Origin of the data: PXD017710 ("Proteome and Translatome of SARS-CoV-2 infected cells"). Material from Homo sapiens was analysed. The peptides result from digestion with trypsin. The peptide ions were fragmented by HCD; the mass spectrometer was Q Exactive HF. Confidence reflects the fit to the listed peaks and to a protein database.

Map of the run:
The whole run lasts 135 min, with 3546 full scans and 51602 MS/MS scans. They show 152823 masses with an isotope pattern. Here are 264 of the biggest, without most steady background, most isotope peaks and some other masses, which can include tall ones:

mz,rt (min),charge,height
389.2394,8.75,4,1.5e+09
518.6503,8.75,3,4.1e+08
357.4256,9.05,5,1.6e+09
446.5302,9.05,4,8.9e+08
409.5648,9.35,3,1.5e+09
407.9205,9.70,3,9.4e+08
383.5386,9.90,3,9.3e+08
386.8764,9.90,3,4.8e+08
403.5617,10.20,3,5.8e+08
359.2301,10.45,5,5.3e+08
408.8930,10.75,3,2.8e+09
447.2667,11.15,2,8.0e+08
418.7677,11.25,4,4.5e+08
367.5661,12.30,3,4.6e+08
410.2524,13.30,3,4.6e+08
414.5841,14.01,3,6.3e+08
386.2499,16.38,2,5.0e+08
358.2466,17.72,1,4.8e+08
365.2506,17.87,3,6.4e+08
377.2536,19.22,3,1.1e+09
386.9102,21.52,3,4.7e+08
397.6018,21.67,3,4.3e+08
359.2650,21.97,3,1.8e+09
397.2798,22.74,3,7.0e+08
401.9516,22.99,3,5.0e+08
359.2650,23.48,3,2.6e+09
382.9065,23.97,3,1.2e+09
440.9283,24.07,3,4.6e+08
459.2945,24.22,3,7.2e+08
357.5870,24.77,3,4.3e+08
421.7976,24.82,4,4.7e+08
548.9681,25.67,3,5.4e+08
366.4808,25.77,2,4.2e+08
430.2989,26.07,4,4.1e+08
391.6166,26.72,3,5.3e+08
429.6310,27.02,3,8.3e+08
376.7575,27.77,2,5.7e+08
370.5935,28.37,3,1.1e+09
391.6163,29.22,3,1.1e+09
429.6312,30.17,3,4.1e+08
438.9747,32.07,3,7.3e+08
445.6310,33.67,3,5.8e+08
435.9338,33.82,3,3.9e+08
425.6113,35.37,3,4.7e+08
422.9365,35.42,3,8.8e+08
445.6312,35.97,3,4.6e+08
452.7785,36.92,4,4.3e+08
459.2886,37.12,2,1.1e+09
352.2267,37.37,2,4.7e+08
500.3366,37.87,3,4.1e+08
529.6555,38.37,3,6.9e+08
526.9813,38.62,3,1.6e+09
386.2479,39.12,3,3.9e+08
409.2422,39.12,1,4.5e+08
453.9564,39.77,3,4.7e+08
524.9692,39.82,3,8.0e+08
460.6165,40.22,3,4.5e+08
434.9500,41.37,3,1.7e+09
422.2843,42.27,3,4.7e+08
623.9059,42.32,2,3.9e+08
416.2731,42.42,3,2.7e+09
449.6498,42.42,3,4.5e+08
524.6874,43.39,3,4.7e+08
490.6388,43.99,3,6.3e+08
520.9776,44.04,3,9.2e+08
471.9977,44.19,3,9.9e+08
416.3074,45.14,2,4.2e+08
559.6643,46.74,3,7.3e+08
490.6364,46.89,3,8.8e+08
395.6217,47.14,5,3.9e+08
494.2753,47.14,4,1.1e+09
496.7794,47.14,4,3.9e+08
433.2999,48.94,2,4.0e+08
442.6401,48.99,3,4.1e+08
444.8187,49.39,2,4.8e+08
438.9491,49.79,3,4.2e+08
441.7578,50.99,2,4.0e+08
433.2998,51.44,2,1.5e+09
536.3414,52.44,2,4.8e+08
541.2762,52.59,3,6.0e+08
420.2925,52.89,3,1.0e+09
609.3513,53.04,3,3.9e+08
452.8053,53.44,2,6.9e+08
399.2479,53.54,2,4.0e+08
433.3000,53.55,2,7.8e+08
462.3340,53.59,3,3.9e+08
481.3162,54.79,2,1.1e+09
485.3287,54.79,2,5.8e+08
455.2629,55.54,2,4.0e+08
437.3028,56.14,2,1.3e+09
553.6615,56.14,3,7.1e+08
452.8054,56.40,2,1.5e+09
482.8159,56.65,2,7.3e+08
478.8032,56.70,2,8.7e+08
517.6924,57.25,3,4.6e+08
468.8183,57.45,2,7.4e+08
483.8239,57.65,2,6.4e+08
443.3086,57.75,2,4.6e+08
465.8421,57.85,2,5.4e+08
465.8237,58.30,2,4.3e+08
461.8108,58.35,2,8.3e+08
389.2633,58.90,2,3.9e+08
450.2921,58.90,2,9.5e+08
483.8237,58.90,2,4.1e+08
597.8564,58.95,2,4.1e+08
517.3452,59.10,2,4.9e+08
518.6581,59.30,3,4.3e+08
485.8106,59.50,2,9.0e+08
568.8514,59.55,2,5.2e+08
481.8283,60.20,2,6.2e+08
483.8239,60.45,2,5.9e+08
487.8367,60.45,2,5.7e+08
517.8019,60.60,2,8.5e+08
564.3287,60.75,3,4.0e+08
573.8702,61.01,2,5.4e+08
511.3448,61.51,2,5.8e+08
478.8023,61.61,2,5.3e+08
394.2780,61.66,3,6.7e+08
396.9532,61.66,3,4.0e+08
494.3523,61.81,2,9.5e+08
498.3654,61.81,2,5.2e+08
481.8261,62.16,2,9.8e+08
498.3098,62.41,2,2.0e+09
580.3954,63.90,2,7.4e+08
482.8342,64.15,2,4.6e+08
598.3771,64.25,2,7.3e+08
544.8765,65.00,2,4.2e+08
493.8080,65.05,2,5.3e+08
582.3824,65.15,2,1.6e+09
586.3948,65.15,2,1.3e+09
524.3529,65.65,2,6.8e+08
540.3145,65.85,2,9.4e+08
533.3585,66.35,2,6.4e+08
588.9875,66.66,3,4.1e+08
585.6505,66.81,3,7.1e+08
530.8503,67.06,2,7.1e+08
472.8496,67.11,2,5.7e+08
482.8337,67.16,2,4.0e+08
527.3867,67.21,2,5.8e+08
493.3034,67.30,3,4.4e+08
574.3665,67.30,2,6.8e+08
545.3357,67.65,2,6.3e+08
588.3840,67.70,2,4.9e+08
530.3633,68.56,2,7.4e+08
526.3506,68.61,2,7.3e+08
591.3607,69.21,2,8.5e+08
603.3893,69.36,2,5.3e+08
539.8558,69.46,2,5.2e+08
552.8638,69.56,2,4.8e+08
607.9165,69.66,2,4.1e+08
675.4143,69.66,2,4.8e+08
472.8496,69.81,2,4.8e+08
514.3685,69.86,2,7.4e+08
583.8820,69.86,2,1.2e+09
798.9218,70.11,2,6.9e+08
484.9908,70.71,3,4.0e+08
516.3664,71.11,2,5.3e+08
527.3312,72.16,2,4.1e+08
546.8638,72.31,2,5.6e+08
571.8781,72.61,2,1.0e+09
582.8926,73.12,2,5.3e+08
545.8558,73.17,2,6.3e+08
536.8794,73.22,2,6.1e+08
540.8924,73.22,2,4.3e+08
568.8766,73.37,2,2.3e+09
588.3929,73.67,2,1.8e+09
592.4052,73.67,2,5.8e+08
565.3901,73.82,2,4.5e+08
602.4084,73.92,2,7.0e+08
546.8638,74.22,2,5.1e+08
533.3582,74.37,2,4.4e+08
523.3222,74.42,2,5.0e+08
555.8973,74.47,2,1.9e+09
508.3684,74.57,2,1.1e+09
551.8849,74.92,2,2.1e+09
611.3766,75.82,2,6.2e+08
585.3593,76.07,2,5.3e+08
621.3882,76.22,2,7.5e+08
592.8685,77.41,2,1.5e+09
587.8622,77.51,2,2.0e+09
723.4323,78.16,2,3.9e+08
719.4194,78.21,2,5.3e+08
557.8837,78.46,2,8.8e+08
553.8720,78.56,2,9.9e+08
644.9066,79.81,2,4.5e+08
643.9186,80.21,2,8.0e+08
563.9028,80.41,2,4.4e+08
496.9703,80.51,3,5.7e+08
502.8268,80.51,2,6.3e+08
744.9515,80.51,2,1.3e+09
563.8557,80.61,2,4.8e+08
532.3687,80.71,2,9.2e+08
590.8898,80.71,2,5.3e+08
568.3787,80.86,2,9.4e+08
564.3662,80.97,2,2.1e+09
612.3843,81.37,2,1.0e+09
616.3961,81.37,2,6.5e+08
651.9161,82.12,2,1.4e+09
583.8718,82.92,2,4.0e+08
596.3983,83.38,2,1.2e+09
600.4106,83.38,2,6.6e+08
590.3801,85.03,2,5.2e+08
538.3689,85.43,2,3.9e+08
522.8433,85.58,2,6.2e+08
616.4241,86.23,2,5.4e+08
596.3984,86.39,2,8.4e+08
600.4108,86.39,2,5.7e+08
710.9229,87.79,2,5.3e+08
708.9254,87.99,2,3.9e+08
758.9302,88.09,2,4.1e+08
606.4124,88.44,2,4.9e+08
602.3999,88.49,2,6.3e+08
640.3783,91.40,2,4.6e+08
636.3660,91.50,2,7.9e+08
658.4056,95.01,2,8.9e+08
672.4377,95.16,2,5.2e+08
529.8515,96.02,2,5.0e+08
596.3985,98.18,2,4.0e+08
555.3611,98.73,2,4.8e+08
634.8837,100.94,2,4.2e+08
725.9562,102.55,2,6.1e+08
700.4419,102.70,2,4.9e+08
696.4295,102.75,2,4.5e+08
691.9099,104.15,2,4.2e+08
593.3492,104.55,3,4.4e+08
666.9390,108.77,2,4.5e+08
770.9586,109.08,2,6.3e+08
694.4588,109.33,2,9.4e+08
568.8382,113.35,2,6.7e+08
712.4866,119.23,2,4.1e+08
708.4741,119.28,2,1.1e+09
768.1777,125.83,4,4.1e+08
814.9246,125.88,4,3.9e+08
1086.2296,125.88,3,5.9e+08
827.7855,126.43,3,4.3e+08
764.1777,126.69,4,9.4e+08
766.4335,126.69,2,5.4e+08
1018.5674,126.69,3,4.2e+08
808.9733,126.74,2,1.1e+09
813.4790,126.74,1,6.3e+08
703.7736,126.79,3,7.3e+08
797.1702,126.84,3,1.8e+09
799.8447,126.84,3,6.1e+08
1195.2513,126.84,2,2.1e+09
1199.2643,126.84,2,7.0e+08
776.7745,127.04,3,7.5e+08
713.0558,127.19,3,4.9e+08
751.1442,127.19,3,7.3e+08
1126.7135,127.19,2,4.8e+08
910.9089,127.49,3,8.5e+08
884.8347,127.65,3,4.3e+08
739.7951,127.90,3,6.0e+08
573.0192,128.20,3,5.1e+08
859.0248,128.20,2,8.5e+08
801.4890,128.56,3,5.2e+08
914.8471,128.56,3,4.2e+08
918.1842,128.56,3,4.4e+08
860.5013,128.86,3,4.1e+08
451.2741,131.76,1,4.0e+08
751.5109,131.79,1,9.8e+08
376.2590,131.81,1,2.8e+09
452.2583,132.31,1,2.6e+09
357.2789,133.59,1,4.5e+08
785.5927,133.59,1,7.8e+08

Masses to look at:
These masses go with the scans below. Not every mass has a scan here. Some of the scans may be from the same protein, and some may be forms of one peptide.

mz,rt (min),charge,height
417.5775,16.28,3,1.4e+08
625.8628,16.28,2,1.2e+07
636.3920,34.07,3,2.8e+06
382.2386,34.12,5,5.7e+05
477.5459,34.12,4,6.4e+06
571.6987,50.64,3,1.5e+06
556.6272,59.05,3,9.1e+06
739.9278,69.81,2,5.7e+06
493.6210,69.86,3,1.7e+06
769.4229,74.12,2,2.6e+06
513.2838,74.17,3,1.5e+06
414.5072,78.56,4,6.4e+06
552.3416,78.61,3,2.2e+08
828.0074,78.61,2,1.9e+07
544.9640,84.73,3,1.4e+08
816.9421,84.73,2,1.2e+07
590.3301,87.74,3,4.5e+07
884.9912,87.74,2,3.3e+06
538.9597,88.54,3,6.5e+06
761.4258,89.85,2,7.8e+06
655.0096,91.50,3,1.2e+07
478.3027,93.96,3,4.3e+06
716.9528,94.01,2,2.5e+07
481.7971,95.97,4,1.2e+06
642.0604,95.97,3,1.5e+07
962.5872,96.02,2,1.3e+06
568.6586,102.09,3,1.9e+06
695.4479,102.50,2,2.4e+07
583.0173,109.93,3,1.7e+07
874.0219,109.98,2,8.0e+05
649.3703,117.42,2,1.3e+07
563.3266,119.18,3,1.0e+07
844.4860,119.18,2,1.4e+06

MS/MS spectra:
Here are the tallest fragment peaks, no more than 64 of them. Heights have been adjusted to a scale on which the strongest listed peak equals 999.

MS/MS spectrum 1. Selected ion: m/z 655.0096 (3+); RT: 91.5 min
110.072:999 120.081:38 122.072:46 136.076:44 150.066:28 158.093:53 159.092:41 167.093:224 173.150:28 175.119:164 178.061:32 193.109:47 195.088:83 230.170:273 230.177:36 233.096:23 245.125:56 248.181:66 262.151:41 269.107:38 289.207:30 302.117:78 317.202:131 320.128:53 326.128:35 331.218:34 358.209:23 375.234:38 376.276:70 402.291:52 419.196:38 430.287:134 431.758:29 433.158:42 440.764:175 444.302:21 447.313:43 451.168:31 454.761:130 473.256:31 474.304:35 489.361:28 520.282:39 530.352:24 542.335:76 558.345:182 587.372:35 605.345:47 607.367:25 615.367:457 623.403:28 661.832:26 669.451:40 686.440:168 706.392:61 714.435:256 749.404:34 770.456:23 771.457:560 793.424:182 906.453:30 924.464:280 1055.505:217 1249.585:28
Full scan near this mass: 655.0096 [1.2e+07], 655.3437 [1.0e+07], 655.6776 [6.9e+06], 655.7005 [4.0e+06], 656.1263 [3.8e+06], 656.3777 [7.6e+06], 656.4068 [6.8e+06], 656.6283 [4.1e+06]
Matched peaks: 175.119: y1+ +R | 262.151: y2+ +S | 375.234: y3+ +L | 474.304: y4+ +V | 605.345: y5+ +M | 706.392: y6+ +T | 793.424: y7+ +S | 924.464: y8+ +M | 1055.505: y9+ +M | 1249.585: y11+ +GH | 317.202: b1+ +[+229.1629]-S | 430.287: b2+ +I | 558.345: b3+ +Q | 615.367: b4+ +G | 714.435: b5+ +V | 771.457: b6+ +G | 454.761: b7++ +H | 520.282: b8++ +M | 158.093: y1-NH3+ | 245.125: y2-NH3+ | 358.209: y3-NH3+ | 906.453: y8-H2O+ | 289.207: a1+ | 402.291: a2+ | 530.352: a3+ | 587.372: a4+ | 686.440: a5+ | 167.093: GH-CO internal | 195.088: GH internal | 233.096: TM internal | 269.107: HM internal | 302.117: MST-H2O internal | 320.128: MST internal | 326.128: GHM internal | 419.196: STMV internal | 451.168: MMST internal | 110.072: Imm-H | 230.170: cleaved tag
Match: [+229.1629]-SIQGVGHMMSTMVLSR (99%)

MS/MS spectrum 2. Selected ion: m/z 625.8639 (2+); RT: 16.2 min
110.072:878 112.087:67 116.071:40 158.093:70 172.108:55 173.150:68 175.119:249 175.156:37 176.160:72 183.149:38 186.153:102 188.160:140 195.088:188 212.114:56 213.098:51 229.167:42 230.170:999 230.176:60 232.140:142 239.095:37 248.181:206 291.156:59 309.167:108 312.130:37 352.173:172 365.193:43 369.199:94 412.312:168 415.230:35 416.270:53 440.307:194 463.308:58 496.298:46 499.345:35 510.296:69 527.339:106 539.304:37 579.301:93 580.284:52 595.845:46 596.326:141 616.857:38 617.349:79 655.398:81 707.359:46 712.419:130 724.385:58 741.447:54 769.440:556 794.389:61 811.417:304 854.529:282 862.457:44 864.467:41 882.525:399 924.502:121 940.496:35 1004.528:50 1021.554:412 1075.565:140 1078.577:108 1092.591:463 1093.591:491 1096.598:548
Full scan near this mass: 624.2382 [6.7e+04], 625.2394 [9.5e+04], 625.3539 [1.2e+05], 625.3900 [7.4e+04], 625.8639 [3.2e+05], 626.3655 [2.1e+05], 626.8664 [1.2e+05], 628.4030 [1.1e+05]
Matched peaks: 175.119: y1+ +R | 232.140: y2+ +G | 369.199: y3+ +H | 539.304: y5+ +GI | 596.326: y6+ +G | 724.385: y7+ +Q | 811.417: y8+ +S | 924.502: y9+ +I | 440.307: b2+ +[+229.1629]-PI | 527.339: b3+ +S | 655.398: b4+ +Q | 712.419: b5+ +G | 769.440: b6+ +G | 882.525: b7+ +I | 510.296: b8++ +H | 158.093: y1-NH3+ | 352.173: y3-NH3+ | 579.301: y6-NH3+ | 707.359: y7-NH3+ | 794.389: y8-NH3+ | 412.312: a2+ | 499.345: a3+ | 741.447: a6+ | 854.529: a7+ | 616.857: parent-H2O++ | 617.349: parent-NH3++ | 195.088: HG internal | 365.193: GGIH internal | 110.072: Imm-H | 112.087: Imm-R-NH3 | 230.170: cleaved tag
Match: [+229.1629]-PISQGGIHGR (99%)

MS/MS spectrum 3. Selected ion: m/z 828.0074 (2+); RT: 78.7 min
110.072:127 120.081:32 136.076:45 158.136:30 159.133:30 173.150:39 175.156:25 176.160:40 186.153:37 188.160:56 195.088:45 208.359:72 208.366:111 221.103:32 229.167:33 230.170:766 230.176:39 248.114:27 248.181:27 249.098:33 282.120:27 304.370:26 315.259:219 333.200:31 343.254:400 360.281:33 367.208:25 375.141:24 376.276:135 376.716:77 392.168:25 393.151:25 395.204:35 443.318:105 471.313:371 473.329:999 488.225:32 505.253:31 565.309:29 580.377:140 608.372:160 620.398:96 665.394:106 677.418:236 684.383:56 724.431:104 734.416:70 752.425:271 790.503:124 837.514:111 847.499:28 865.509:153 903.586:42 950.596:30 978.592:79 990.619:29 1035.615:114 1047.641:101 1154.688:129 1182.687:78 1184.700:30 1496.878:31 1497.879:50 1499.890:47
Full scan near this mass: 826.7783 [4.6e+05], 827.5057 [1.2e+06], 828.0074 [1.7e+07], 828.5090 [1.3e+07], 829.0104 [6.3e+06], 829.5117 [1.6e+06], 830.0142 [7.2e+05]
Matched peaks: 376.276: y1+ +K[+229.1629] | 473.329: y2+ +P | 620.398: y3+ +F | 677.418: y4+ +G | 790.503: y5+ +L | 903.586: y6+ +I | 990.619: y7+ +S | 1047.641: y8+ +G | 1184.700: y9+ +H | 343.254: b1+ +[+229.1629]-L | 471.313: b2+ +Q | 608.372: b3+ +H | 665.394: b4+ +G | 752.425: b5+ +S | 376.716: b5++ | 865.509: b6+ +I | 978.592: b7+ +L | 1035.615: b8+ +G | 1182.687: b9+ +F | 734.416: b5-H2O+ | 847.499: b6-H2O+ | 315.259: a1+ | 443.318: a2+ | 580.377: a3+ | 724.431: a5+ | 837.514: a6+ | 950.596: a7+ | 1154.688: a9+ | 195.088: HG internal | 282.120: HGS internal | 395.204: HGSI internal | 110.072: Imm-H | 120.081: Imm-F | 230.170: cleaved tag
Match: [+229.1629]-LQHGSILGFPK[+229.1629] (99%)

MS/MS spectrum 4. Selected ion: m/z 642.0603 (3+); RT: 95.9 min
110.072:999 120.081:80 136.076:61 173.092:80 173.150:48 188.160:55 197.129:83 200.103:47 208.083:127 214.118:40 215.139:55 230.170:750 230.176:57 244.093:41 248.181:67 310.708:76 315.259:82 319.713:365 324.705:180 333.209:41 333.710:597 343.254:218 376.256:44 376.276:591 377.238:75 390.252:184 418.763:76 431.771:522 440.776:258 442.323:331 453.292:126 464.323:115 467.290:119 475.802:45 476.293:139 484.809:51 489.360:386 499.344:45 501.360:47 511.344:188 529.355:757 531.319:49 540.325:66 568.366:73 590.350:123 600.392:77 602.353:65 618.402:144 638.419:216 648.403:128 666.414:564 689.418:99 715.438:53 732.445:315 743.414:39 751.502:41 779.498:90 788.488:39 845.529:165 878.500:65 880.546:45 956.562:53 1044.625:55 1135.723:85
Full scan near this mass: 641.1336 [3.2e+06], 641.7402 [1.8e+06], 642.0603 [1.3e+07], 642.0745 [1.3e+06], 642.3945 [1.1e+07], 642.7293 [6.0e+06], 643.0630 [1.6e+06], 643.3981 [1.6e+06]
Matched peaks: 376.276: y1+ +K[+229.1629] | 489.360: y2+ +L | 618.402: y3+ +E | 732.445: y4+ +N | 845.529: y5+ +L | 1044.625: y7+ +AQ | 343.254: b1+ +[+229.1629]-L | 442.323: b2+ +V | 529.355: b3+ +S | 666.414: b4+ +H | 333.710: b4++ | 779.498: b5+ +L | 390.252: b5++ | 880.546: b6+ +T | 440.776: b6++ | 476.293: b7++ +A | 540.325: b8++ +Q | 600.392: y3-H2O+ | 956.562: y6-NH3+ | 511.344: b3-H2O+ | 648.403: b4-H2O+ | 324.705: b4-H2O++ | 431.771: b6-H2O++ | 467.290: b7-H2O++ | 531.319: b8-H2O++ | 315.259: a1+ | 501.360: a3+ | 638.419: a4+ | 751.502: a5+ | 173.092: TA internal | 197.129: LT-H2O internal | 200.103: AQ internal | 215.139: LT internal | 244.093: NE internal | 110.072: Imm-H | 230.170: cleaved tag
Match: [+229.1629]-LVSHLTAQLNELK[+229.1629] (99%)

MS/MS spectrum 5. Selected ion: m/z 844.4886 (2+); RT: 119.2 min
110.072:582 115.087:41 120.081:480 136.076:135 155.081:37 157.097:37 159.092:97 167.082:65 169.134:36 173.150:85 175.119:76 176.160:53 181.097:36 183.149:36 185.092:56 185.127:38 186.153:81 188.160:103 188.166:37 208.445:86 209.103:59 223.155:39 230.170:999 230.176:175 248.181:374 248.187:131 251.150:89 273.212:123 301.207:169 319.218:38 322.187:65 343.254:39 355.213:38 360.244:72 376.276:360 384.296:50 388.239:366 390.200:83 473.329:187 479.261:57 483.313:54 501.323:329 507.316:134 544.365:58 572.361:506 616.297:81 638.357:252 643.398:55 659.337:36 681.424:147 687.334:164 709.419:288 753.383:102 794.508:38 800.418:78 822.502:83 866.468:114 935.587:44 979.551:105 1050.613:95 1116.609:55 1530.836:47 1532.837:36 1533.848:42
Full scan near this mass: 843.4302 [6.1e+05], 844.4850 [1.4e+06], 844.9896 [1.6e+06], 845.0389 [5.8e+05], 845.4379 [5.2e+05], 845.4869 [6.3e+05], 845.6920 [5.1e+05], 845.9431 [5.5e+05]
Matched peaks: 376.276: y1+ +K[+229.1629] | 507.316: y2+ +M | 638.357: y3+ +M | 753.383: y4+ +D | 866.468: y5+ +L | 979.551: y6+ +L | 1116.609: y7+ +H | 301.207: b1+ +[+229.1629]-A | 388.239: b2+ +S | 501.323: b3+ +L | 572.361: b4+ +A | 709.419: b5+ +H | 355.213: b5++ | 822.502: b6+ +L | 935.587: b7+ +L | 1050.613: b8+ +D | 483.313: b3-H2O+ | 273.212: a1+ | 360.244: a2+ | 473.329: a3+ | 544.365: a4+ | 681.424: a5+ | 794.508: a6+ | 185.127: LA internal | 209.103: AH internal | 223.155: HL-CO internal | 251.150: HL internal | 322.187: LAH internal | 479.261: HLLD internal | 110.072: Imm-H | 230.170: cleaved tag
Match: [+229.1629]-ASLAHLLDMMK[+229.1629] (99%)

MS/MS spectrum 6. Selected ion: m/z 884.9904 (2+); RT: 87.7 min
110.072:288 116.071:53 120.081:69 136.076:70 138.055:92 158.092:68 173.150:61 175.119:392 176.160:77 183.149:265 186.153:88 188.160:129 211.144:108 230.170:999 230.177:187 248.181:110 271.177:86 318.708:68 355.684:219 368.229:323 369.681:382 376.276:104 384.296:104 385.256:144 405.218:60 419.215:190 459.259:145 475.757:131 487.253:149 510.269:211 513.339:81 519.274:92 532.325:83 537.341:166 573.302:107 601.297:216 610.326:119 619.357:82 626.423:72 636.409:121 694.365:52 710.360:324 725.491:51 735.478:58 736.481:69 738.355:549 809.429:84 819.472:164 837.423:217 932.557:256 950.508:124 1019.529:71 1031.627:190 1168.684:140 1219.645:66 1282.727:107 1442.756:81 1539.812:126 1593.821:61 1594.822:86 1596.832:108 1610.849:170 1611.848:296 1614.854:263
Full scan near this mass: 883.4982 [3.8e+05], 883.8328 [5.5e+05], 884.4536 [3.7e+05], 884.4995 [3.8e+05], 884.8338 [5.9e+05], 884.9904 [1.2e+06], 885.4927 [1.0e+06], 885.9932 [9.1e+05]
Matched peaks: 175.119: y1+ +R | 385.256: y3+ +PI | 532.325: y4+ +F | 619.357: y5+ +S | 819.472: y7+ +SL | 932.557: y8+ +L | 1031.627: y9+ +V | 1168.684: y10+ +H | 1282.727: y11+ +N | 1442.756: y12+ +C[+57.0215] | 487.253: b2+ +[+229.1629]-PC[+57.0215] | 601.297: b3+ +N | 738.355: b4+ +H | 837.423: b5+ +V | 950.508: b6+ +L | 475.757: b6++ | 519.274: b7++ +S | 158.092: y1-NH3+ | 271.177: y2-NH3+ | 368.229: y3-NH3+ | 1019.529: b7-H2O+ | 510.269: b7-H2O++ | 1219.645: b9-H2O+ | 610.326: b9-H2O++ | 459.259: a2+ | 573.302: a3+ | 710.360: a4+ | 809.429: a5+ | 183.149: PI-CO internal | 211.144: PI internal | 110.072: Imm-H | 120.081: Imm-F | 230.170: cleaved tag
Match: [+229.1629]-PC[+57.0215]NHVLSLSFPIR (99%)

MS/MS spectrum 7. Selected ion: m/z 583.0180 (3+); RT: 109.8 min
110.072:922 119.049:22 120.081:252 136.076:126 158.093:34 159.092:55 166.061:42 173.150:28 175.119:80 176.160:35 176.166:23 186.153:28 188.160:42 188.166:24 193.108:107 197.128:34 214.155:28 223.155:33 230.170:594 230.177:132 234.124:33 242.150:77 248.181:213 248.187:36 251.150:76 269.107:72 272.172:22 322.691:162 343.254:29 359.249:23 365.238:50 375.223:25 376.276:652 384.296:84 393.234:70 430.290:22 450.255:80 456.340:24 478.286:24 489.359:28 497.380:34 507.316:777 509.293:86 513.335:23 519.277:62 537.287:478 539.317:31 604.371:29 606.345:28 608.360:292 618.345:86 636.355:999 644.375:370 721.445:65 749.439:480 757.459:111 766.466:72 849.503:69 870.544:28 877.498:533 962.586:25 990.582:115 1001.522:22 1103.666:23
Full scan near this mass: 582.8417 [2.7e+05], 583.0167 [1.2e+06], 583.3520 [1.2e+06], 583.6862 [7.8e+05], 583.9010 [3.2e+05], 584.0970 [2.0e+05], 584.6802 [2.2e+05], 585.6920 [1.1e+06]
Matched peaks: 376.276: y1+ +K[+229.1629] | 507.316: y2+ +M | 644.375: y3+ +H | 322.691: y3++ | 757.459: y4+ +L | 870.544: y5+ +L | 393.234: b1+ +[+229.1629]-Y | 450.255: b2+ +G | 537.287: b3+ +S | 636.355: b4+ +V | 749.439: b5+ +I | 877.498: b6+ +Q | 990.582: b7+ +L | 1103.666: b8+ +L | 359.249: y1-NH3+ | 519.277: b3-H2O+ | 618.345: b4-H2O+ | 365.238: a1+ | 509.293: a3+ | 608.360: a4+ | 721.445: a5+ | 849.503: a6+ | 962.586: a7+ | 214.155: IQ-CO internal | 223.155: LH-CO internal | 242.150: IQ internal | 251.150: LH internal | 269.107: HM internal | 110.072: Imm-H | 136.076: Imm-Y | 230.170: cleaved tag
Match: [+229.1629]-YGSVIQLLHMK[+229.1629] (99%)

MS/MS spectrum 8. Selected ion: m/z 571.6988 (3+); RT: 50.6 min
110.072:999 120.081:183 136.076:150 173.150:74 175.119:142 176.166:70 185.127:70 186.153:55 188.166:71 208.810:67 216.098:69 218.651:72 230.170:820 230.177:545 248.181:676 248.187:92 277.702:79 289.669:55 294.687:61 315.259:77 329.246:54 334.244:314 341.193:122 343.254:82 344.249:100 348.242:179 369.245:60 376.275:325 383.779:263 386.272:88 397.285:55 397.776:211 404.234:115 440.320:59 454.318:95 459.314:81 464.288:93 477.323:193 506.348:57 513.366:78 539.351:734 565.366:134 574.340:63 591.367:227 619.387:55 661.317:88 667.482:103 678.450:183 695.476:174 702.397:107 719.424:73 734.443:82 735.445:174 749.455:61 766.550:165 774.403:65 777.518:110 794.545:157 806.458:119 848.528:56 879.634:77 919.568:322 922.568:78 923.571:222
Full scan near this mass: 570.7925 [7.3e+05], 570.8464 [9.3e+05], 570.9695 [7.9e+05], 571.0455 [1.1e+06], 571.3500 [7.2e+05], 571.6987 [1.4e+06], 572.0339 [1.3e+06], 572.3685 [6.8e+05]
Matched peaks: 376.275: y1+ +K[+229.1629] | 477.323: y2+ +T | 591.367: y3+ +N | 719.424: y4+ +Q | 806.458: y5+ +S | 386.272: b1+ +[+229.1629]-R | 695.476: b4+ +PVL | 348.242: b4++ | 794.545: b5+ +V | 397.776: b5++ | 454.318: b6++ +L | 459.314: y2-H2O+ | 574.340: y3-NH3+ | 702.397: y4-NH3+ | 565.366: b3-NH3+ | 678.450: b4-NH3+ | 777.518: b5-NH3+ | 667.482: a4+ | 766.550: a5+ | 230.170: cleaved tag
Match: [+229.1629]-RPVLVLSQNTK[+229.1629] (99%)

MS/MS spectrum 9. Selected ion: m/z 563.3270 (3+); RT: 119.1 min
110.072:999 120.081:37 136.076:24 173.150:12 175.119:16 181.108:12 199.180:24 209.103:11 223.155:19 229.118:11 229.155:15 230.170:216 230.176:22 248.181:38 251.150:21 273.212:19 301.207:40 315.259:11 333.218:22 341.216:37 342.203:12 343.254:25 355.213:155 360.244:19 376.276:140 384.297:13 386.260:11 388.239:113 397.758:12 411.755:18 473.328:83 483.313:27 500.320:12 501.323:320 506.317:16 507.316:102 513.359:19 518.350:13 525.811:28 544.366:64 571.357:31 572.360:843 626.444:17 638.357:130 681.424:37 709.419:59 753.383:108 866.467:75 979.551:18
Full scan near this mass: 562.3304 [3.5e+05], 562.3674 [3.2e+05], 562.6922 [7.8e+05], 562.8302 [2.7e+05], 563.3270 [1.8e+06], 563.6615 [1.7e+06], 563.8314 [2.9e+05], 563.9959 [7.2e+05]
Same neutral mass as scan 5, at another charge and at about the same time. Recurring here: that scan's b5+, b5++, y1+, y2+, y3+, y4+, y5+ and y6+.
Matched peaks: 376.276: y1+ +K[+229.1629] | 507.316: y2+ +M | 638.357: y3+ +M | 753.383: y4+ +D | 866.467: y5+ +L | 979.551: y6+ +L | 301.207: b1+ +[+229.1629]-A | 388.239: b2+ +S | 501.323: b3+ +L | 572.360: b4+ +A | 709.419: b5+ +H | 355.213: b5++ | 411.755: b6++ +L | 525.811: b8++ +LD | 483.313: b3-H2O+ | 273.212: a1+ | 360.244: a2+ | 473.328: a3+ | 544.366: a4+ | 681.424: a5+ | 181.108: AH-CO internal | 209.103: AH internal | 223.155: HL-CO internal | 229.118: LD internal | 251.150: HL internal | 342.203: LLD internal | 110.072: Imm-H | 230.170: cleaved tag
Match: [+229.1629]-ASLAHLLDMMK[+229.1629] (99%)

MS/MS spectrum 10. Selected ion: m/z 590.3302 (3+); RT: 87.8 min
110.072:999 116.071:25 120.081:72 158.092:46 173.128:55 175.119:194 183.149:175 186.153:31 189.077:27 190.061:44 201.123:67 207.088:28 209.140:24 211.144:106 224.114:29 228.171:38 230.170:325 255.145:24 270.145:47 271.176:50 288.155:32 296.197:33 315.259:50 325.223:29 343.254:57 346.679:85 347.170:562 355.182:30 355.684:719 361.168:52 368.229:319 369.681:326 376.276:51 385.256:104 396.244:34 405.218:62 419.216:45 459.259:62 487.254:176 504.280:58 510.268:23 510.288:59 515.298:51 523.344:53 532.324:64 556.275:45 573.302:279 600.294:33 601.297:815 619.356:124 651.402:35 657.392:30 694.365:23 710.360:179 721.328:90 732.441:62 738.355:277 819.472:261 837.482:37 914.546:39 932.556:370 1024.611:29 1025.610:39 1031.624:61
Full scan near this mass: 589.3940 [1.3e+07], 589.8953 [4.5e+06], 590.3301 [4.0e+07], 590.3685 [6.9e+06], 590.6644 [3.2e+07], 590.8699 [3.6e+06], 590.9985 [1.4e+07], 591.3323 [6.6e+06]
Same neutral mass as scan 6, at another charge and at about the same time. The peaks in common include scan 6's b4+, y1+, y3+, y4+, y5+, y7+, y8+ and y9+.
Matched peaks: 175.119: y1+ +R | 385.256: y3+ +PI | 532.324: y4+ +F | 619.356: y5+ +S | 732.441: y6+ +L | 819.472: y7+ +S | 932.556: y8+ +L | 1031.624: y9+ +V | 487.254: b2+ +[+229.1629]-PC[+57.0215] | 601.297: b3+ +N | 738.355: b4+ +H | 369.681: b4++ | 419.216: b5++ +V | 158.092: y1-NH3+ | 271.176: y2-NH3+ | 368.229: y3-NH3+ | 515.298: y4-NH3+ | 914.546: y8-H2O+ | 721.328: b4-NH3+ | 361.168: b4-NH3++ | 510.268: b7-H2O++ | 459.259: a2+ | 573.302: a3+ | 710.360: a4+ | 173.128: LS-CO internal | 183.149: PI-CO internal | 201.123: LS internal | 211.144: PI internal | 270.145: SLS-H2O internal | 288.155: SLS internal | 110.072: Imm-H | 120.081: Imm-F | 230.170: cleaved tag
Match: [+229.1629]-PC[+57.0215]NHVLSLSFPIR (99%)

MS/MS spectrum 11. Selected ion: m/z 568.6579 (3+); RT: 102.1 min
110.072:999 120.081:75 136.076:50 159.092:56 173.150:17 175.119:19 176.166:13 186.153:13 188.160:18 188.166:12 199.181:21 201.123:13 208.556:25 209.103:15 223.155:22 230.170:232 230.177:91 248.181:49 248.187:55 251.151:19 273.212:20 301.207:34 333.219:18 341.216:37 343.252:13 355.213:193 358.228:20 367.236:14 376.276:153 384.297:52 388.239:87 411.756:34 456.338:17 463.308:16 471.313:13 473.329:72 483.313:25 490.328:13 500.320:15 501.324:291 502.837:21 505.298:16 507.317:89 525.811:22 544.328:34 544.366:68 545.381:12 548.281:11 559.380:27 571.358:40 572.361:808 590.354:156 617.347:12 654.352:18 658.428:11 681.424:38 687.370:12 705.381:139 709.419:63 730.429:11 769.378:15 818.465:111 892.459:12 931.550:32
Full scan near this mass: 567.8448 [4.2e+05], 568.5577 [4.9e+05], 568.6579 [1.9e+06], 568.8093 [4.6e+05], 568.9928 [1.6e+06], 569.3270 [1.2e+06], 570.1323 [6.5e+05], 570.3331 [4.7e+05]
Compared with scan 5, the neutral mass is about 15.99 Da heavier. Shared peaks include scan 5's b1+, b2+, b3+, b4+, b5+, b5++, y1+ and y2+. Shifted by that mass: that scan's y3+ to 654.352, y4+ to 769.378.
Matched peaks: 376.276: y1+ +K[+229.1629] | 507.317: y2+ +M | 654.352: y3+ +M[+15.9949] | 769.378: y4+ +D | 301.207: b1+ +[+229.1629]-A | 388.239: b2+ +S | 501.324: b3+ +L | 572.361: b4+ +A | 709.419: b5+ +H | 355.213: b5++ | 411.756: b6++ +L | 525.811: b8++ +LD | 590.354: y3-CH4SO+ | 705.381: y4-CH4SO+ | 818.465: y5-CH4SO+ | 931.550: y6-CH4SO+ | 483.313: b3-H2O+ | 273.212: a1+ | 473.329: a3+ | 544.366: a4+ | 681.424: a5+ | 201.123: SL internal | 209.103: AH internal | 223.155: HL-CO internal | 251.151: HL internal | 110.072: Imm-H | 230.170: cleaved tag
Match: [+229.1629]-ASLAHLLDM[+15.9949]MK[+229.1629] (95%)

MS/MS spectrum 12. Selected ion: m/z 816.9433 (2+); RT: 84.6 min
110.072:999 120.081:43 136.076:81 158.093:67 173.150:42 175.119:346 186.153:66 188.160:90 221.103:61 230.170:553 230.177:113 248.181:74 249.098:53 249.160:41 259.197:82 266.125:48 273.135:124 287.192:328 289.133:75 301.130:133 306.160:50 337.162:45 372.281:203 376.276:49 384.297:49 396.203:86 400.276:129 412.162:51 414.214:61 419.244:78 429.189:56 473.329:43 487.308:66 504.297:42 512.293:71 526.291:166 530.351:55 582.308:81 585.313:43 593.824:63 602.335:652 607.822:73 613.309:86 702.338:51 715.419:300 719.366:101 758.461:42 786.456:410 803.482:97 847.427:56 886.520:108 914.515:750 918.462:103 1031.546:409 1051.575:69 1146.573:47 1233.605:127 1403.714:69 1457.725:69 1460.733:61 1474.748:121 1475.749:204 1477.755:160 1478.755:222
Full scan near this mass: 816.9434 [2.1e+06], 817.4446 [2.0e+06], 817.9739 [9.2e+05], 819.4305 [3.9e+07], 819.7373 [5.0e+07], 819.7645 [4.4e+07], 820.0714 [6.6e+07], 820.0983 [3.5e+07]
Matched peaks: 175.119: y1+ +R | 306.160: y2+ +M | 419.244: y3+ +L | 582.308: y4+ +Y | 719.366: y5+ +H | 847.427: y6+ +Q | 918.462: y7+ +A | 1031.546: y8+ +L | 1146.573: y9+ +D | 1233.605: y10+ +S | 287.192: b1+ +[+229.1629]-G | 400.276: b2+ +I | 487.308: b3+ +S | 602.335: b4+ +D | 715.419: b5+ +L | 786.456: b6+ +A | 914.515: b7+ +Q | 1051.575: b8+ +H | 526.291: b8++ | 607.822: b9++ +Y | 158.093: y1-NH3+ | 289.133: y2-NH3+ | 702.338: y5-NH3+ | 259.197: a1+ | 372.281: a2+ | 758.461: a6+ | 886.520: a7+ | 266.125: QH internal | 273.135: HY-CO internal | 301.130: HY internal | 337.162: AQH internal | 414.214: HYL internal | 429.189: QHY internal | 110.072: Imm-H | 136.076: Imm-Y | 230.170: cleaved tag
Match: [+229.1629]-GISDLAQHYLMR (99%)

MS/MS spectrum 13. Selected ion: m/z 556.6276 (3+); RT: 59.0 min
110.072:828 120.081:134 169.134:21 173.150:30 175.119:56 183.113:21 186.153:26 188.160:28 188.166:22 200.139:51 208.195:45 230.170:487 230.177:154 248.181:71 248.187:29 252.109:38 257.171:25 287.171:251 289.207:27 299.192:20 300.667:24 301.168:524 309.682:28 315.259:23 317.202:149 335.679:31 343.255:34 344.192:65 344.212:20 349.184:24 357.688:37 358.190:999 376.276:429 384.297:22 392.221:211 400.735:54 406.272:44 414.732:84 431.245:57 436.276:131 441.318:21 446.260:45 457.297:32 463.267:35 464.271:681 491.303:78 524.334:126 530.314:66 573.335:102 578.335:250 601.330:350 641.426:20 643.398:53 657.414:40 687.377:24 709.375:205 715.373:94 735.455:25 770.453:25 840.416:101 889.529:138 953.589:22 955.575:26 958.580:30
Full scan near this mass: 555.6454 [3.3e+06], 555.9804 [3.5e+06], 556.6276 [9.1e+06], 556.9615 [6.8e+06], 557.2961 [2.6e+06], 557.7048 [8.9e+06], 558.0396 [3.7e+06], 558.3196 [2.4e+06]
Matched peaks: 376.276: y1+ +K[+229.1629] | 491.303: y2+ +D | 578.335: y3+ +S | 709.375: y4+ +M | 840.416: y5+ +M | 317.202: b1+ +[+229.1629]-S | 464.271: b2+ +F | 601.330: b3+ +H | 301.168: b3++ | 715.373: b4+ +N | 358.190: b4++ | 414.732: b5++ +L | 446.260: b2-H2O+ | 349.184: b4-H2O++ | 289.207: a1+ | 436.276: a2+ | 573.335: a3+ | 687.377: a4+ | 252.109: HN internal | 110.072: Imm-H | 120.081: Imm-F | 230.170: cleaved tag
Match: [+229.1629]-SFHNLMMSDK[+229.1629] (99%)

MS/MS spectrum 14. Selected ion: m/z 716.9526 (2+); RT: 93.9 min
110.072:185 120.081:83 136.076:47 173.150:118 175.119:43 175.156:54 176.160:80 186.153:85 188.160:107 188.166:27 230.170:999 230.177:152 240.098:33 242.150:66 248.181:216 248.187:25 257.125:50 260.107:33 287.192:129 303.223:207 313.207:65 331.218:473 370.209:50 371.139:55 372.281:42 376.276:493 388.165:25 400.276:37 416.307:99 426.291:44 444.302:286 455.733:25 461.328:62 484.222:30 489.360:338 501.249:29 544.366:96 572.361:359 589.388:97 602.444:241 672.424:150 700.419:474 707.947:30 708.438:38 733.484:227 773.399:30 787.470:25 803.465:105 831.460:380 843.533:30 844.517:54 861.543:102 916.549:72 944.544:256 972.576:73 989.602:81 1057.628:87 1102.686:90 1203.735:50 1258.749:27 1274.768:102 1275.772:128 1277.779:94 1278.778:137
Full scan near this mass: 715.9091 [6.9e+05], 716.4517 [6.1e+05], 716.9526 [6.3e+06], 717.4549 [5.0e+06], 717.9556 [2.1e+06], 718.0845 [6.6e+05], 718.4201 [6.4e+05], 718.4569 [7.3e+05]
Matched peaks: 376.276: y1+ +K[+229.1629] | 489.360: y2+ +L | 602.444: y3+ +L | 733.484: y4+ +M | 861.543: y5+ +Q | 989.602: y6+ +Q | 1102.686: y7+ +L | 331.218: b1+ +[+229.1629]-T | 444.302: b2+ +L | 572.361: b3+ +Q | 700.419: b4+ +Q | 831.460: b5+ +M | 944.544: b6+ +L | 1057.628: b7+ +L | 844.517: y5-NH3+ | 972.576: y6-NH3+ | 426.291: b2-H2O+ | 303.223: a1+ | 416.307: a2+ | 544.366: a3+ | 672.424: a4+ | 803.465: a5+ | 916.549: a6+ | 707.947: parent-H2O++ | 708.438: parent-NH3++ | 242.150: LQ internal | 257.125: QQ internal | 260.107: QM internal | 370.209: LQQ internal | 388.165: QQM internal | 501.249: LQQM internal | 230.170: cleaved tag
Match: [+229.1629]-TLQQMLLK[+229.1629] (99%)

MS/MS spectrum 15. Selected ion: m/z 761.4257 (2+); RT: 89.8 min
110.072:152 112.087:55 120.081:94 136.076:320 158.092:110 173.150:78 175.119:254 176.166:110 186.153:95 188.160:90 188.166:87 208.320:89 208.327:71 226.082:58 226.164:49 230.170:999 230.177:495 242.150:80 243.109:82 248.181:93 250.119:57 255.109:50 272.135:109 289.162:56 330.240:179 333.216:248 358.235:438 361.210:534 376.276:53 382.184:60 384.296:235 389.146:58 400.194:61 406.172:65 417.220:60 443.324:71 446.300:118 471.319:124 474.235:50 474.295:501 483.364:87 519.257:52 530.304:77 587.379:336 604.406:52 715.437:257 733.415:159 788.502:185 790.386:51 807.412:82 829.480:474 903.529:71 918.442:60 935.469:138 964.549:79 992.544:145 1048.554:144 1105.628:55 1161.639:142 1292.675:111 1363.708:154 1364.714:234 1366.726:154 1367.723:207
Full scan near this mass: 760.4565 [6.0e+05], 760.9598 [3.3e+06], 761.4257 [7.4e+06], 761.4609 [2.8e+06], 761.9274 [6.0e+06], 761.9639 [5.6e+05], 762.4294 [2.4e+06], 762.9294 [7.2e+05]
Matched peaks: 175.119: y1+ +R | 289.162: y2+ +N | 417.220: y3+ +Q | 530.304: y4+ +L | 807.412: y6+ +NY | 935.469: y7+ +Q | 1048.554: y8+ +L | 1161.639: y9+ +L | 361.210: b1+ +[+229.1629]-M | 474.295: b2+ +L | 587.379: b3+ +L | 715.437: b4+ +Q | 829.480: b5+ +N | 992.544: b6+ +Y | 1105.628: b7+ +L | 158.092: y1-NH3+ | 272.135: y2-NH3+ | 400.194: y3-NH3+ | 790.386: y6-NH3+ | 918.442: y7-NH3+ | 333.216: a1+ | 446.300: a2+ | 964.549: a6+ | 242.150: LQ internal | 243.109: QN internal | 406.172: QNY internal | 519.257: LQNY internal | 112.087: Imm-R-NH3 | 136.076: Imm-Y | 230.170: cleaved tag
Match: [+229.1629]-MLLQNYLQNR (99%)

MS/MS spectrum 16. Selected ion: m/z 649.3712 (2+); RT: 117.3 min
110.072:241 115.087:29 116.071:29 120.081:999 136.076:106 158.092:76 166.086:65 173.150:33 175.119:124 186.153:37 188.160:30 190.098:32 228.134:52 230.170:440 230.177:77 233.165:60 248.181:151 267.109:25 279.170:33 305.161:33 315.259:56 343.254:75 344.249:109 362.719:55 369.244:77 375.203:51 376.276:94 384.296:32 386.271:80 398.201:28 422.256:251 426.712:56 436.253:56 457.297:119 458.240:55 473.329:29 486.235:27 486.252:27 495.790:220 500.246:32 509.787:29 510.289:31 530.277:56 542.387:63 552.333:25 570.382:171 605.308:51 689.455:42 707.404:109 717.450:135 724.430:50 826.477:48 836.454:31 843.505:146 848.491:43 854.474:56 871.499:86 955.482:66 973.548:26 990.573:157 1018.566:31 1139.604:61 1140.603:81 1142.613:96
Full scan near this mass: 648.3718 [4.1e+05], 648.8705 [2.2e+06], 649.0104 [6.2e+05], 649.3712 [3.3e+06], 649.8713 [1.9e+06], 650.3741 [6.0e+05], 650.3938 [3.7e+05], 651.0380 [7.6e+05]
Matched peaks: 175.119: y1+ +R | 955.482: y7+ | 343.254: b1+ +[+229.1629]-I | 457.297: b2+ +N | 570.382: b3+ +L | 717.450: b4+ +F | 848.491: b5+ +M | 158.092: y1-NH3+ | 305.161: y2-NH3+ | 315.259: a1+ | 542.387: a3+ | 689.455: a4+ | 375.203: NLF internal | 120.081: Imm-F | 230.170: cleaved tag
Match: [+229.1629]-INLFMQFR (99%)

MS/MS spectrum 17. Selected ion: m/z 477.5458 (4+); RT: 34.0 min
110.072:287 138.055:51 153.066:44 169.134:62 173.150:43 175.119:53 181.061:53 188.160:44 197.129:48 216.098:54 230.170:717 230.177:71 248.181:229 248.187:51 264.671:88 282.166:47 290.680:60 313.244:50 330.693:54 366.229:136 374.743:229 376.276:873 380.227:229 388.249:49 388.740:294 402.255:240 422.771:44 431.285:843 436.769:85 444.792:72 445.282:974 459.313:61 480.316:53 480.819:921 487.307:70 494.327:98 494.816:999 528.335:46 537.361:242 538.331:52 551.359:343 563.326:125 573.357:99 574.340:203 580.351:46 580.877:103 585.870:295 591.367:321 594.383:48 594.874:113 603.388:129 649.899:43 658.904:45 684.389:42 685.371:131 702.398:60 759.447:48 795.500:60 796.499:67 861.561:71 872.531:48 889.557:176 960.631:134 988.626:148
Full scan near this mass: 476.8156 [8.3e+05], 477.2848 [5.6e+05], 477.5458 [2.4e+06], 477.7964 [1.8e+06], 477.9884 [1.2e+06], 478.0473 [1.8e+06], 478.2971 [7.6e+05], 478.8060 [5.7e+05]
Against scan 8, this peptide measures about 194.08 Da heavier. Recurring here: scan 8's y1+ and y3+. Moved by the same mass, divided by the ion's charge: that scan's b1+ to 580.351 (b3+ here), b4+ to 889.557 (b6+ here), b4++ to 445.282 (b6++ here), b5+ to 988.626 (b7+ here), b5++ to 494.816 (b7++ here).
Matched peaks: 376.276: y1+ +K[+229.1629] | 591.367: y3+ +NT | 580.351: b3+ +[+229.1629]-GHR | 290.680: b3++ | 388.740: b5++ +PV | 889.557: b6+ +L | 445.282: b6++ | 988.626: b7+ +V | 494.816: b7++ | 551.359: b8++ +L | 594.874: b9++ +S | 658.904: b10++ +Q | 459.313: y2-H2O+ | 573.357: y3-H2O+ | 574.340: y3-NH3+ | 702.398: y4-NH3+ | 563.326: b3-NH3+ | 282.166: b3-NH3++ | 330.693: b4-NH3++ | 759.447: b5-NH3+ | 380.227: b5-NH3++ | 872.531: b6-NH3+ | 436.769: b6-NH3++ | 585.870: b9-H2O++ | 649.899: b10-H2O++ | 861.561: a6+ | 960.631: a7+ | 169.134: PV-CO internal | 197.129: PV internal | 216.098: SQ internal | 110.072: Imm-H | 230.170: cleaved tag
Match: [+229.1629]-GHRPVLVLSQNTK[+229.1629] (99%)

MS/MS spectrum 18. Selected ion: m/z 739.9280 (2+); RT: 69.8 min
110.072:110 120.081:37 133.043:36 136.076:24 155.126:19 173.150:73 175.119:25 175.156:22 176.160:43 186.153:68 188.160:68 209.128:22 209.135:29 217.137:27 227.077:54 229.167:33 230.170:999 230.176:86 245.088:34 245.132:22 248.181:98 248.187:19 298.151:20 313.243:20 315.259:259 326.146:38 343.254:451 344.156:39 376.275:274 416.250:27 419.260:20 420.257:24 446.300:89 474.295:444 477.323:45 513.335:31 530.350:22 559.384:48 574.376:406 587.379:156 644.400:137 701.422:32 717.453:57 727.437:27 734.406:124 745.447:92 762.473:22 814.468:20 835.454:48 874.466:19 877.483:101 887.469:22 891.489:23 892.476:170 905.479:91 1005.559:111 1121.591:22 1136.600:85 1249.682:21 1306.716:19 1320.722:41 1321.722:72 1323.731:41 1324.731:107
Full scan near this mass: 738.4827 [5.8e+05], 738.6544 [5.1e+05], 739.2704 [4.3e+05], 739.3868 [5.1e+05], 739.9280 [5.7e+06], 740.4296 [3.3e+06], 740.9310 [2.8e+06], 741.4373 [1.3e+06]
Matched peaks: 376.275: y1+ +K[+229.1629] | 477.323: y2+ +T | 574.376: y3+ +P | 734.406: y4+ +C[+57.0215] | 835.454: y5+ +T | 892.476: y6+ +G | 1005.559: y7+ +L | 1136.600: y8+ +M | 343.254: b1+ +[+229.1629]-L | 474.295: b2+ +M | 587.379: b3+ +L | 644.400: b4+ +G | 745.447: b5+ +T | 905.479: b6+ +C[+57.0215] | 874.466: y6-H2O+ | 727.437: b5-H2O+ | 887.469: b6-H2O+ | 315.259: a1+ | 446.300: a2+ | 559.384: a3+ | 717.453: a5+ | 877.483: a6+ | 217.137: ML-CO internal | 245.132: ML internal | 133.043: Imm-C(cam) | 230.170: cleaved tag
Match: [+229.1629]-LMLGTC[+57.0215]PTK[+229.1629] (99%)

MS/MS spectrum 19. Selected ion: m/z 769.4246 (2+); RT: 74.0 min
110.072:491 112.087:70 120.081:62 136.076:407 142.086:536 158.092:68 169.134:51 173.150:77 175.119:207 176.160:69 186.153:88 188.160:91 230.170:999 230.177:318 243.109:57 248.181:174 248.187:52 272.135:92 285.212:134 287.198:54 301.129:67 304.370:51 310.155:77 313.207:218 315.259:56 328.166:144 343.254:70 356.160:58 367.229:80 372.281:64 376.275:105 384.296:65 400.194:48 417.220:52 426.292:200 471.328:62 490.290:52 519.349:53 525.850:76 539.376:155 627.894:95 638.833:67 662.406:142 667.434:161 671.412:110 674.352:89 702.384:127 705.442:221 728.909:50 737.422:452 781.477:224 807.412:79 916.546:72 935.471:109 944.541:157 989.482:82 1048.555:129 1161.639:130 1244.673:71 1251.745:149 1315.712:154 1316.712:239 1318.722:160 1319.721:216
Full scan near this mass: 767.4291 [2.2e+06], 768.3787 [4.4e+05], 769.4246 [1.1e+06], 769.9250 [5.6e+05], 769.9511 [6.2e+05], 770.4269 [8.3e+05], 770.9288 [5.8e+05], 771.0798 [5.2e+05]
Against scan 15, this peptide measures about 16.00 Da heavier. Shared peaks include scan 15's y1+, y3+, y6+, y7+, y8+ and y9+. Moved by the same mass: scan 15's b2+ to 490.290.
Matched peaks: 175.119: y1+ +R | 417.220: y3+ +QN | 807.412: y6+ +NYL | 935.471: y7+ +Q | 1048.555: y8+ +L | 1161.639: y9+ +L | 490.290: b2+ +[+229.1629]-M[+15.9949]L | 158.092: y1-NH3+ | 272.135: y2-NH3+ | 400.194: y3-NH3+ | 426.292: b2-CH4SO+ | 539.376: b3-CH4SO+ | 667.434: b4-CH4SO+ | 781.477: b5-CH4SO+ | 944.541: b6-CH4SO+ | 737.422: parent-CH4SO++ | 112.087: Imm-R-NH3 | 136.076: Imm-Y | 230.170: cleaved tag
Match: [+229.1629]-M[+15.9949]LLQNYLQNR (90%)

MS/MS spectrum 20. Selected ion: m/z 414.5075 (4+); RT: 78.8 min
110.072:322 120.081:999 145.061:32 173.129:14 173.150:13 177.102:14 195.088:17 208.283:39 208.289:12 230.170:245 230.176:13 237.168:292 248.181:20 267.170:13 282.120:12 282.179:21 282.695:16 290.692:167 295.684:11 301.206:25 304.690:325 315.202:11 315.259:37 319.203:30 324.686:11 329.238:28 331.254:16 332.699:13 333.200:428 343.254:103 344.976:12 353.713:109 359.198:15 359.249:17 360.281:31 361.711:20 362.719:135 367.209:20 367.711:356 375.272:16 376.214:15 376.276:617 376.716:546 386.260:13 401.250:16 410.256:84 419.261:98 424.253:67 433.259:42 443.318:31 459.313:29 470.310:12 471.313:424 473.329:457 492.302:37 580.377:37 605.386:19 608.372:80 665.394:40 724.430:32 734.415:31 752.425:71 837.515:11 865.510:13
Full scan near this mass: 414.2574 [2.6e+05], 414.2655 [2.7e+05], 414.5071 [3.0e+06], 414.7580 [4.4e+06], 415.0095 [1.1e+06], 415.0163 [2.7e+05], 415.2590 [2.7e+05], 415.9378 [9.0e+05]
Same neutral mass as scan 3, at another charge and at about the same time. The peaks in common include that scan's b2+, b3+, b4+, b5+, b5++, b6+, y1+ and y2+.
Matched peaks: 376.276: y1+ +K[+229.1629] | 473.329: y2+ +P | 237.168: y2++ | 343.254: b1+ +[+229.1629]-L | 471.313: b2+ +Q | 608.372: b3+ +H | 304.690: b3++ | 665.394: b4+ +G | 333.200: b4++ | 752.425: b5+ +S | 376.716: b5++ | 865.510: b6+ +I | 433.259: b6++ | 359.249: y1-NH3+ | 295.684: b3-H2O++ | 324.686: b4-NH3++ | 734.415: b5-H2O+ | 367.711: b5-H2O++ | 424.253: b6-H2O++ | 315.259: a1+ | 443.318: a2+ | 580.377: a3+ | 724.430: a5+ | 837.515: a6+ | 145.061: GS internal | 195.088: HG internal | 282.120: HGS internal | 110.072: Imm-H | 120.081: Imm-F | 230.170: cleaved tag
Match: [+229.1629]-LQHGSILGFPK[+229.1629] (99%)

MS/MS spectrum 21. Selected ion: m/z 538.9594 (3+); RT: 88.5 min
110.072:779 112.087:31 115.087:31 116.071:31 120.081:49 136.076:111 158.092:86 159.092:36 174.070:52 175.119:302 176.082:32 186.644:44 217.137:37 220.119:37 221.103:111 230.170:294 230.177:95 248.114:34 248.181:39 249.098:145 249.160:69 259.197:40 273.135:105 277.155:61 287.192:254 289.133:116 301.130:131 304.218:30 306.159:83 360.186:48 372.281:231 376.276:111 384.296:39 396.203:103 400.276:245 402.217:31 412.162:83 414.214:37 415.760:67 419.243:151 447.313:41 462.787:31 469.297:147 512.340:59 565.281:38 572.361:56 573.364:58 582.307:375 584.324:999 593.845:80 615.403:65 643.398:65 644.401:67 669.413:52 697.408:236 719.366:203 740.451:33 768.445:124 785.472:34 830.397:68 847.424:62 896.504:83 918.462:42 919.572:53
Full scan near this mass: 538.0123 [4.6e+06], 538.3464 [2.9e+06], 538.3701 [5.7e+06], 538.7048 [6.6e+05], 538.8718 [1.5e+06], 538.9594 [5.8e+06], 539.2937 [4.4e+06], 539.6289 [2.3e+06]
Relative to scan 12, this peptide measures about 18.02 Da lighter. Recurring here: that scan's b2+, y1+, y2+, y3+, y4+, y5+, y6+ and y7+. Moved by the same mass: scan 12's b3+ to 469.297, b4+ to 584.324, b5+ to 697.408, b6+ to 768.445, b7+ to 896.504.
Matched peaks: 175.119: y1+ +R | 306.159: y2+ +M | 419.243: y3+ +L | 582.307: y4+ +Y | 719.366: y5+ +H | 360.186: y5++ | 847.424: y6+ +Q | 918.462: y7+ +A | 287.192: b1+ +[+229.1629]-G | 400.276: b2+ +I | 469.297: b3+ +S[-18.0106] | 584.324: b4+ +D | 697.408: b5+ +L | 768.445: b6+ +A | 896.504: b7+ +Q | 158.092: y1-NH3+ | 289.133: y2-NH3+ | 402.217: y3-NH3+ | 565.281: y4-NH3+ | 830.397: y6-NH3+ | 259.197: a1+ | 372.281: a2+ | 669.413: a5+ | 740.451: a6+ | 249.160: YL-CO internal | 273.135: HY-CO internal | 277.155: YL internal | 301.130: HY internal | 414.214: HYL internal | 110.072: Imm-H | 112.087: Imm-R-NH3 | 136.076: Imm-Y | 230.170: cleaved tag
Match: [+229.1629]-GIS[-18.0106]DLAQHYLMR (90%)

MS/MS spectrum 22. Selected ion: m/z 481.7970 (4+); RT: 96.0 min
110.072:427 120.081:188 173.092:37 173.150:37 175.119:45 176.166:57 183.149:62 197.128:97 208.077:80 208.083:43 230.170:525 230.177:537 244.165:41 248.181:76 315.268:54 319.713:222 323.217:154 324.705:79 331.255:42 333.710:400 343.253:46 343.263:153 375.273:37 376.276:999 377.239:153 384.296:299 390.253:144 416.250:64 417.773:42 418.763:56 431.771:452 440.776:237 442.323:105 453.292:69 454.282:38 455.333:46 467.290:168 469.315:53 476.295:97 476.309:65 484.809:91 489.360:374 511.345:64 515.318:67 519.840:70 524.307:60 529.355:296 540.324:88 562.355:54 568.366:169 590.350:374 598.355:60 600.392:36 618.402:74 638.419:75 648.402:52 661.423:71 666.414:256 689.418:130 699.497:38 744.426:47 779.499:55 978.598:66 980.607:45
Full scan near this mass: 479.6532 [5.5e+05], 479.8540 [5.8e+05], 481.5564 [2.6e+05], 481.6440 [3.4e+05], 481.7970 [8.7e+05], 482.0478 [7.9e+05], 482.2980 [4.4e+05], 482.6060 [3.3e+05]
Same neutral mass as scan 4, in a different charge state and at about the same time. The peaks in common include that scan's b5+, b5++, b6++, b7++, b8++, y1+, y2+ and y3+.
Matched peaks: 376.276: y1+ +K[+229.1629] | 489.360: y2+ +L | 618.402: y3+ +E | 343.253: b1+ +[+229.1629]-L | 442.323: b2+ +V | 529.355: b3+ +S | 666.414: b4+ +H | 333.710: b4++ | 779.499: b5+ +L | 390.253: b5++ | 440.776: b6++ +T | 476.295: b7++ +A | 540.324: b8++ +Q | 600.392: y3-H2O+ | 511.345: b3-H2O+ | 648.402: b4-H2O+ | 324.705: b4-H2O++ | 431.771: b6-H2O++ | 467.290: b7-H2O++ | 638.419: a4+ | 173.092: TA internal | 110.072: Imm-H | 230.170: cleaved tag
Match: [+229.1629]-LVSHLTAQLNELK[+229.1629] (99%)

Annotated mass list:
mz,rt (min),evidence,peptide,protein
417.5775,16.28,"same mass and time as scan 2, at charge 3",[+229.1629]-PISQGGIHGR,GLUD1 (or a close relative)
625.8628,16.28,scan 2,[+229.1629]-PISQGGIHGR,GLUD1 (or a close relative)
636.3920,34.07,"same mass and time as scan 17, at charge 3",[+229.1629]-GHRPVLVLSQNTK[+229.1629],CCT3
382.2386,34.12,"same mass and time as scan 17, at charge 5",[+229.1629]-GHRPVLVLSQNTK[+229.1629],CCT3
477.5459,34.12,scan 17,[+229.1629]-GHRPVLVLSQNTK[+229.1629],CCT3
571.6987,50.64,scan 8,[+229.1629]-RPVLVLSQNTK[+229.1629],CCT3
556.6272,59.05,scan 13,[+229.1629]-SFHNLMMSDK[+229.1629],ITPR3
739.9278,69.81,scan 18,[+229.1629]-LMLGTC[+57.0215]PTK[+229.1629],ITPR3
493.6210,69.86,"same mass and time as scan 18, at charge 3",[+229.1629]-LMLGTC[+57.0215]PTK[+229.1629],ITPR3
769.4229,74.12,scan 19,[+229.1629]-M[+15.9949]LLQNYLQNR,ITPR3
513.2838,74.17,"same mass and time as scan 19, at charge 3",[+229.1629]-M[+15.9949]LLQNYLQNR,ITPR3
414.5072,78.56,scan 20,[+229.1629]-LQHGSILGFPK[+229.1629],GLUD1 (or a close relative)
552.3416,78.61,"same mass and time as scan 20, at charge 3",[+229.1629]-LQHGSILGFPK[+229.1629],GLUD1 (or a close relative)
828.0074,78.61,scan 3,[+229.1629]-LQHGSILGFPK[+229.1629],GLUD1 (or a close relative)
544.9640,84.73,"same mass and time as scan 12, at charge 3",[+229.1629]-GISDLAQHYLMR,CCT3
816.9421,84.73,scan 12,[+229.1629]-GISDLAQHYLMR,CCT3
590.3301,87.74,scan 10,[+229.1629]-PC[+57.0215]NHVLSLSFPIR,GLUD1 (or a close relative)
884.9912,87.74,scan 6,[+229.1629]-PC[+57.0215]NHVLSLSFPIR,GLUD1 (or a close relative)
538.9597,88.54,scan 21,[+229.1629]-GIS[-18.0106]DLAQHYLMR,CCT3
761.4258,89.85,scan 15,[+229.1629]-MLLQNYLQNR,ITPR3
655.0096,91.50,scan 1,[+229.1629]-SIQGVGHMMSTMVLSR,ITPR3
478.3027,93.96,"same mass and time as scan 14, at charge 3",[+229.1629]-TLQQMLLK[+229.1629],ITPR3
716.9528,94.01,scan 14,[+229.1629]-TLQQMLLK[+229.1629],ITPR3
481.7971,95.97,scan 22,[+229.1629]-LVSHLTAQLNELK[+229.1629],ITPR3
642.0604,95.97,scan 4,[+229.1629]-LVSHLTAQLNELK[+229.1629],ITPR3
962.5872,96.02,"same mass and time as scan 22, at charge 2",[+229.1629]-LVSHLTAQLNELK[+229.1629],ITPR3
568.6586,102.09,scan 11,[+229.1629]-ASLAHLLDM[+15.9949]MK[+229.1629],ITPR3
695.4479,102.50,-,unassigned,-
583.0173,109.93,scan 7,[+229.1629]-YGSVIQLLHMK[+229.1629],ITPR3
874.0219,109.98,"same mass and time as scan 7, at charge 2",[+229.1629]-YGSVIQLLHMK[+229.1629],ITPR3
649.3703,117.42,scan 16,[+229.1629]-INLFMQFR,ITPR3
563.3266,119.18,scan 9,[+229.1629]-ASLAHLLDMMK[+229.1629],ITPR3
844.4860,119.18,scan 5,[+229.1629]-ASLAHLLDMMK[+229.1629],ITPR3

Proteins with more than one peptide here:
- Scans 1, 4, 5, 7, 9, 11, 13, 14, 15, 16, 18, 19 and 22: 9 peptides of Inositol 1,4,5-trisphosphate-gated calcium channel ITPR3 (ITPR3, Q14573). These scans cover residues 118-128, 221-228, 415-423, 916-931, 1340-1350, 1668-1675, 1689-1698, 1771-1780 and 2635-2647 of its 2671 residues.
- Scans 2, 3, 6, 10 and 20: 3 peptides of Glutamate dehydrogenase 1, mitochondrial (GLUD1, P00367). These scans cover residues 111-123, 259-268 and 353-363 of its 558 residues. Each could also come from a close relative.
- Scans 8, 12, 17 and 21: 3 peptides of T-complex protein 1 subunit gamma (CCT3, P49368). These scans cover residues 3-15 and 295-306 of its 545 residues.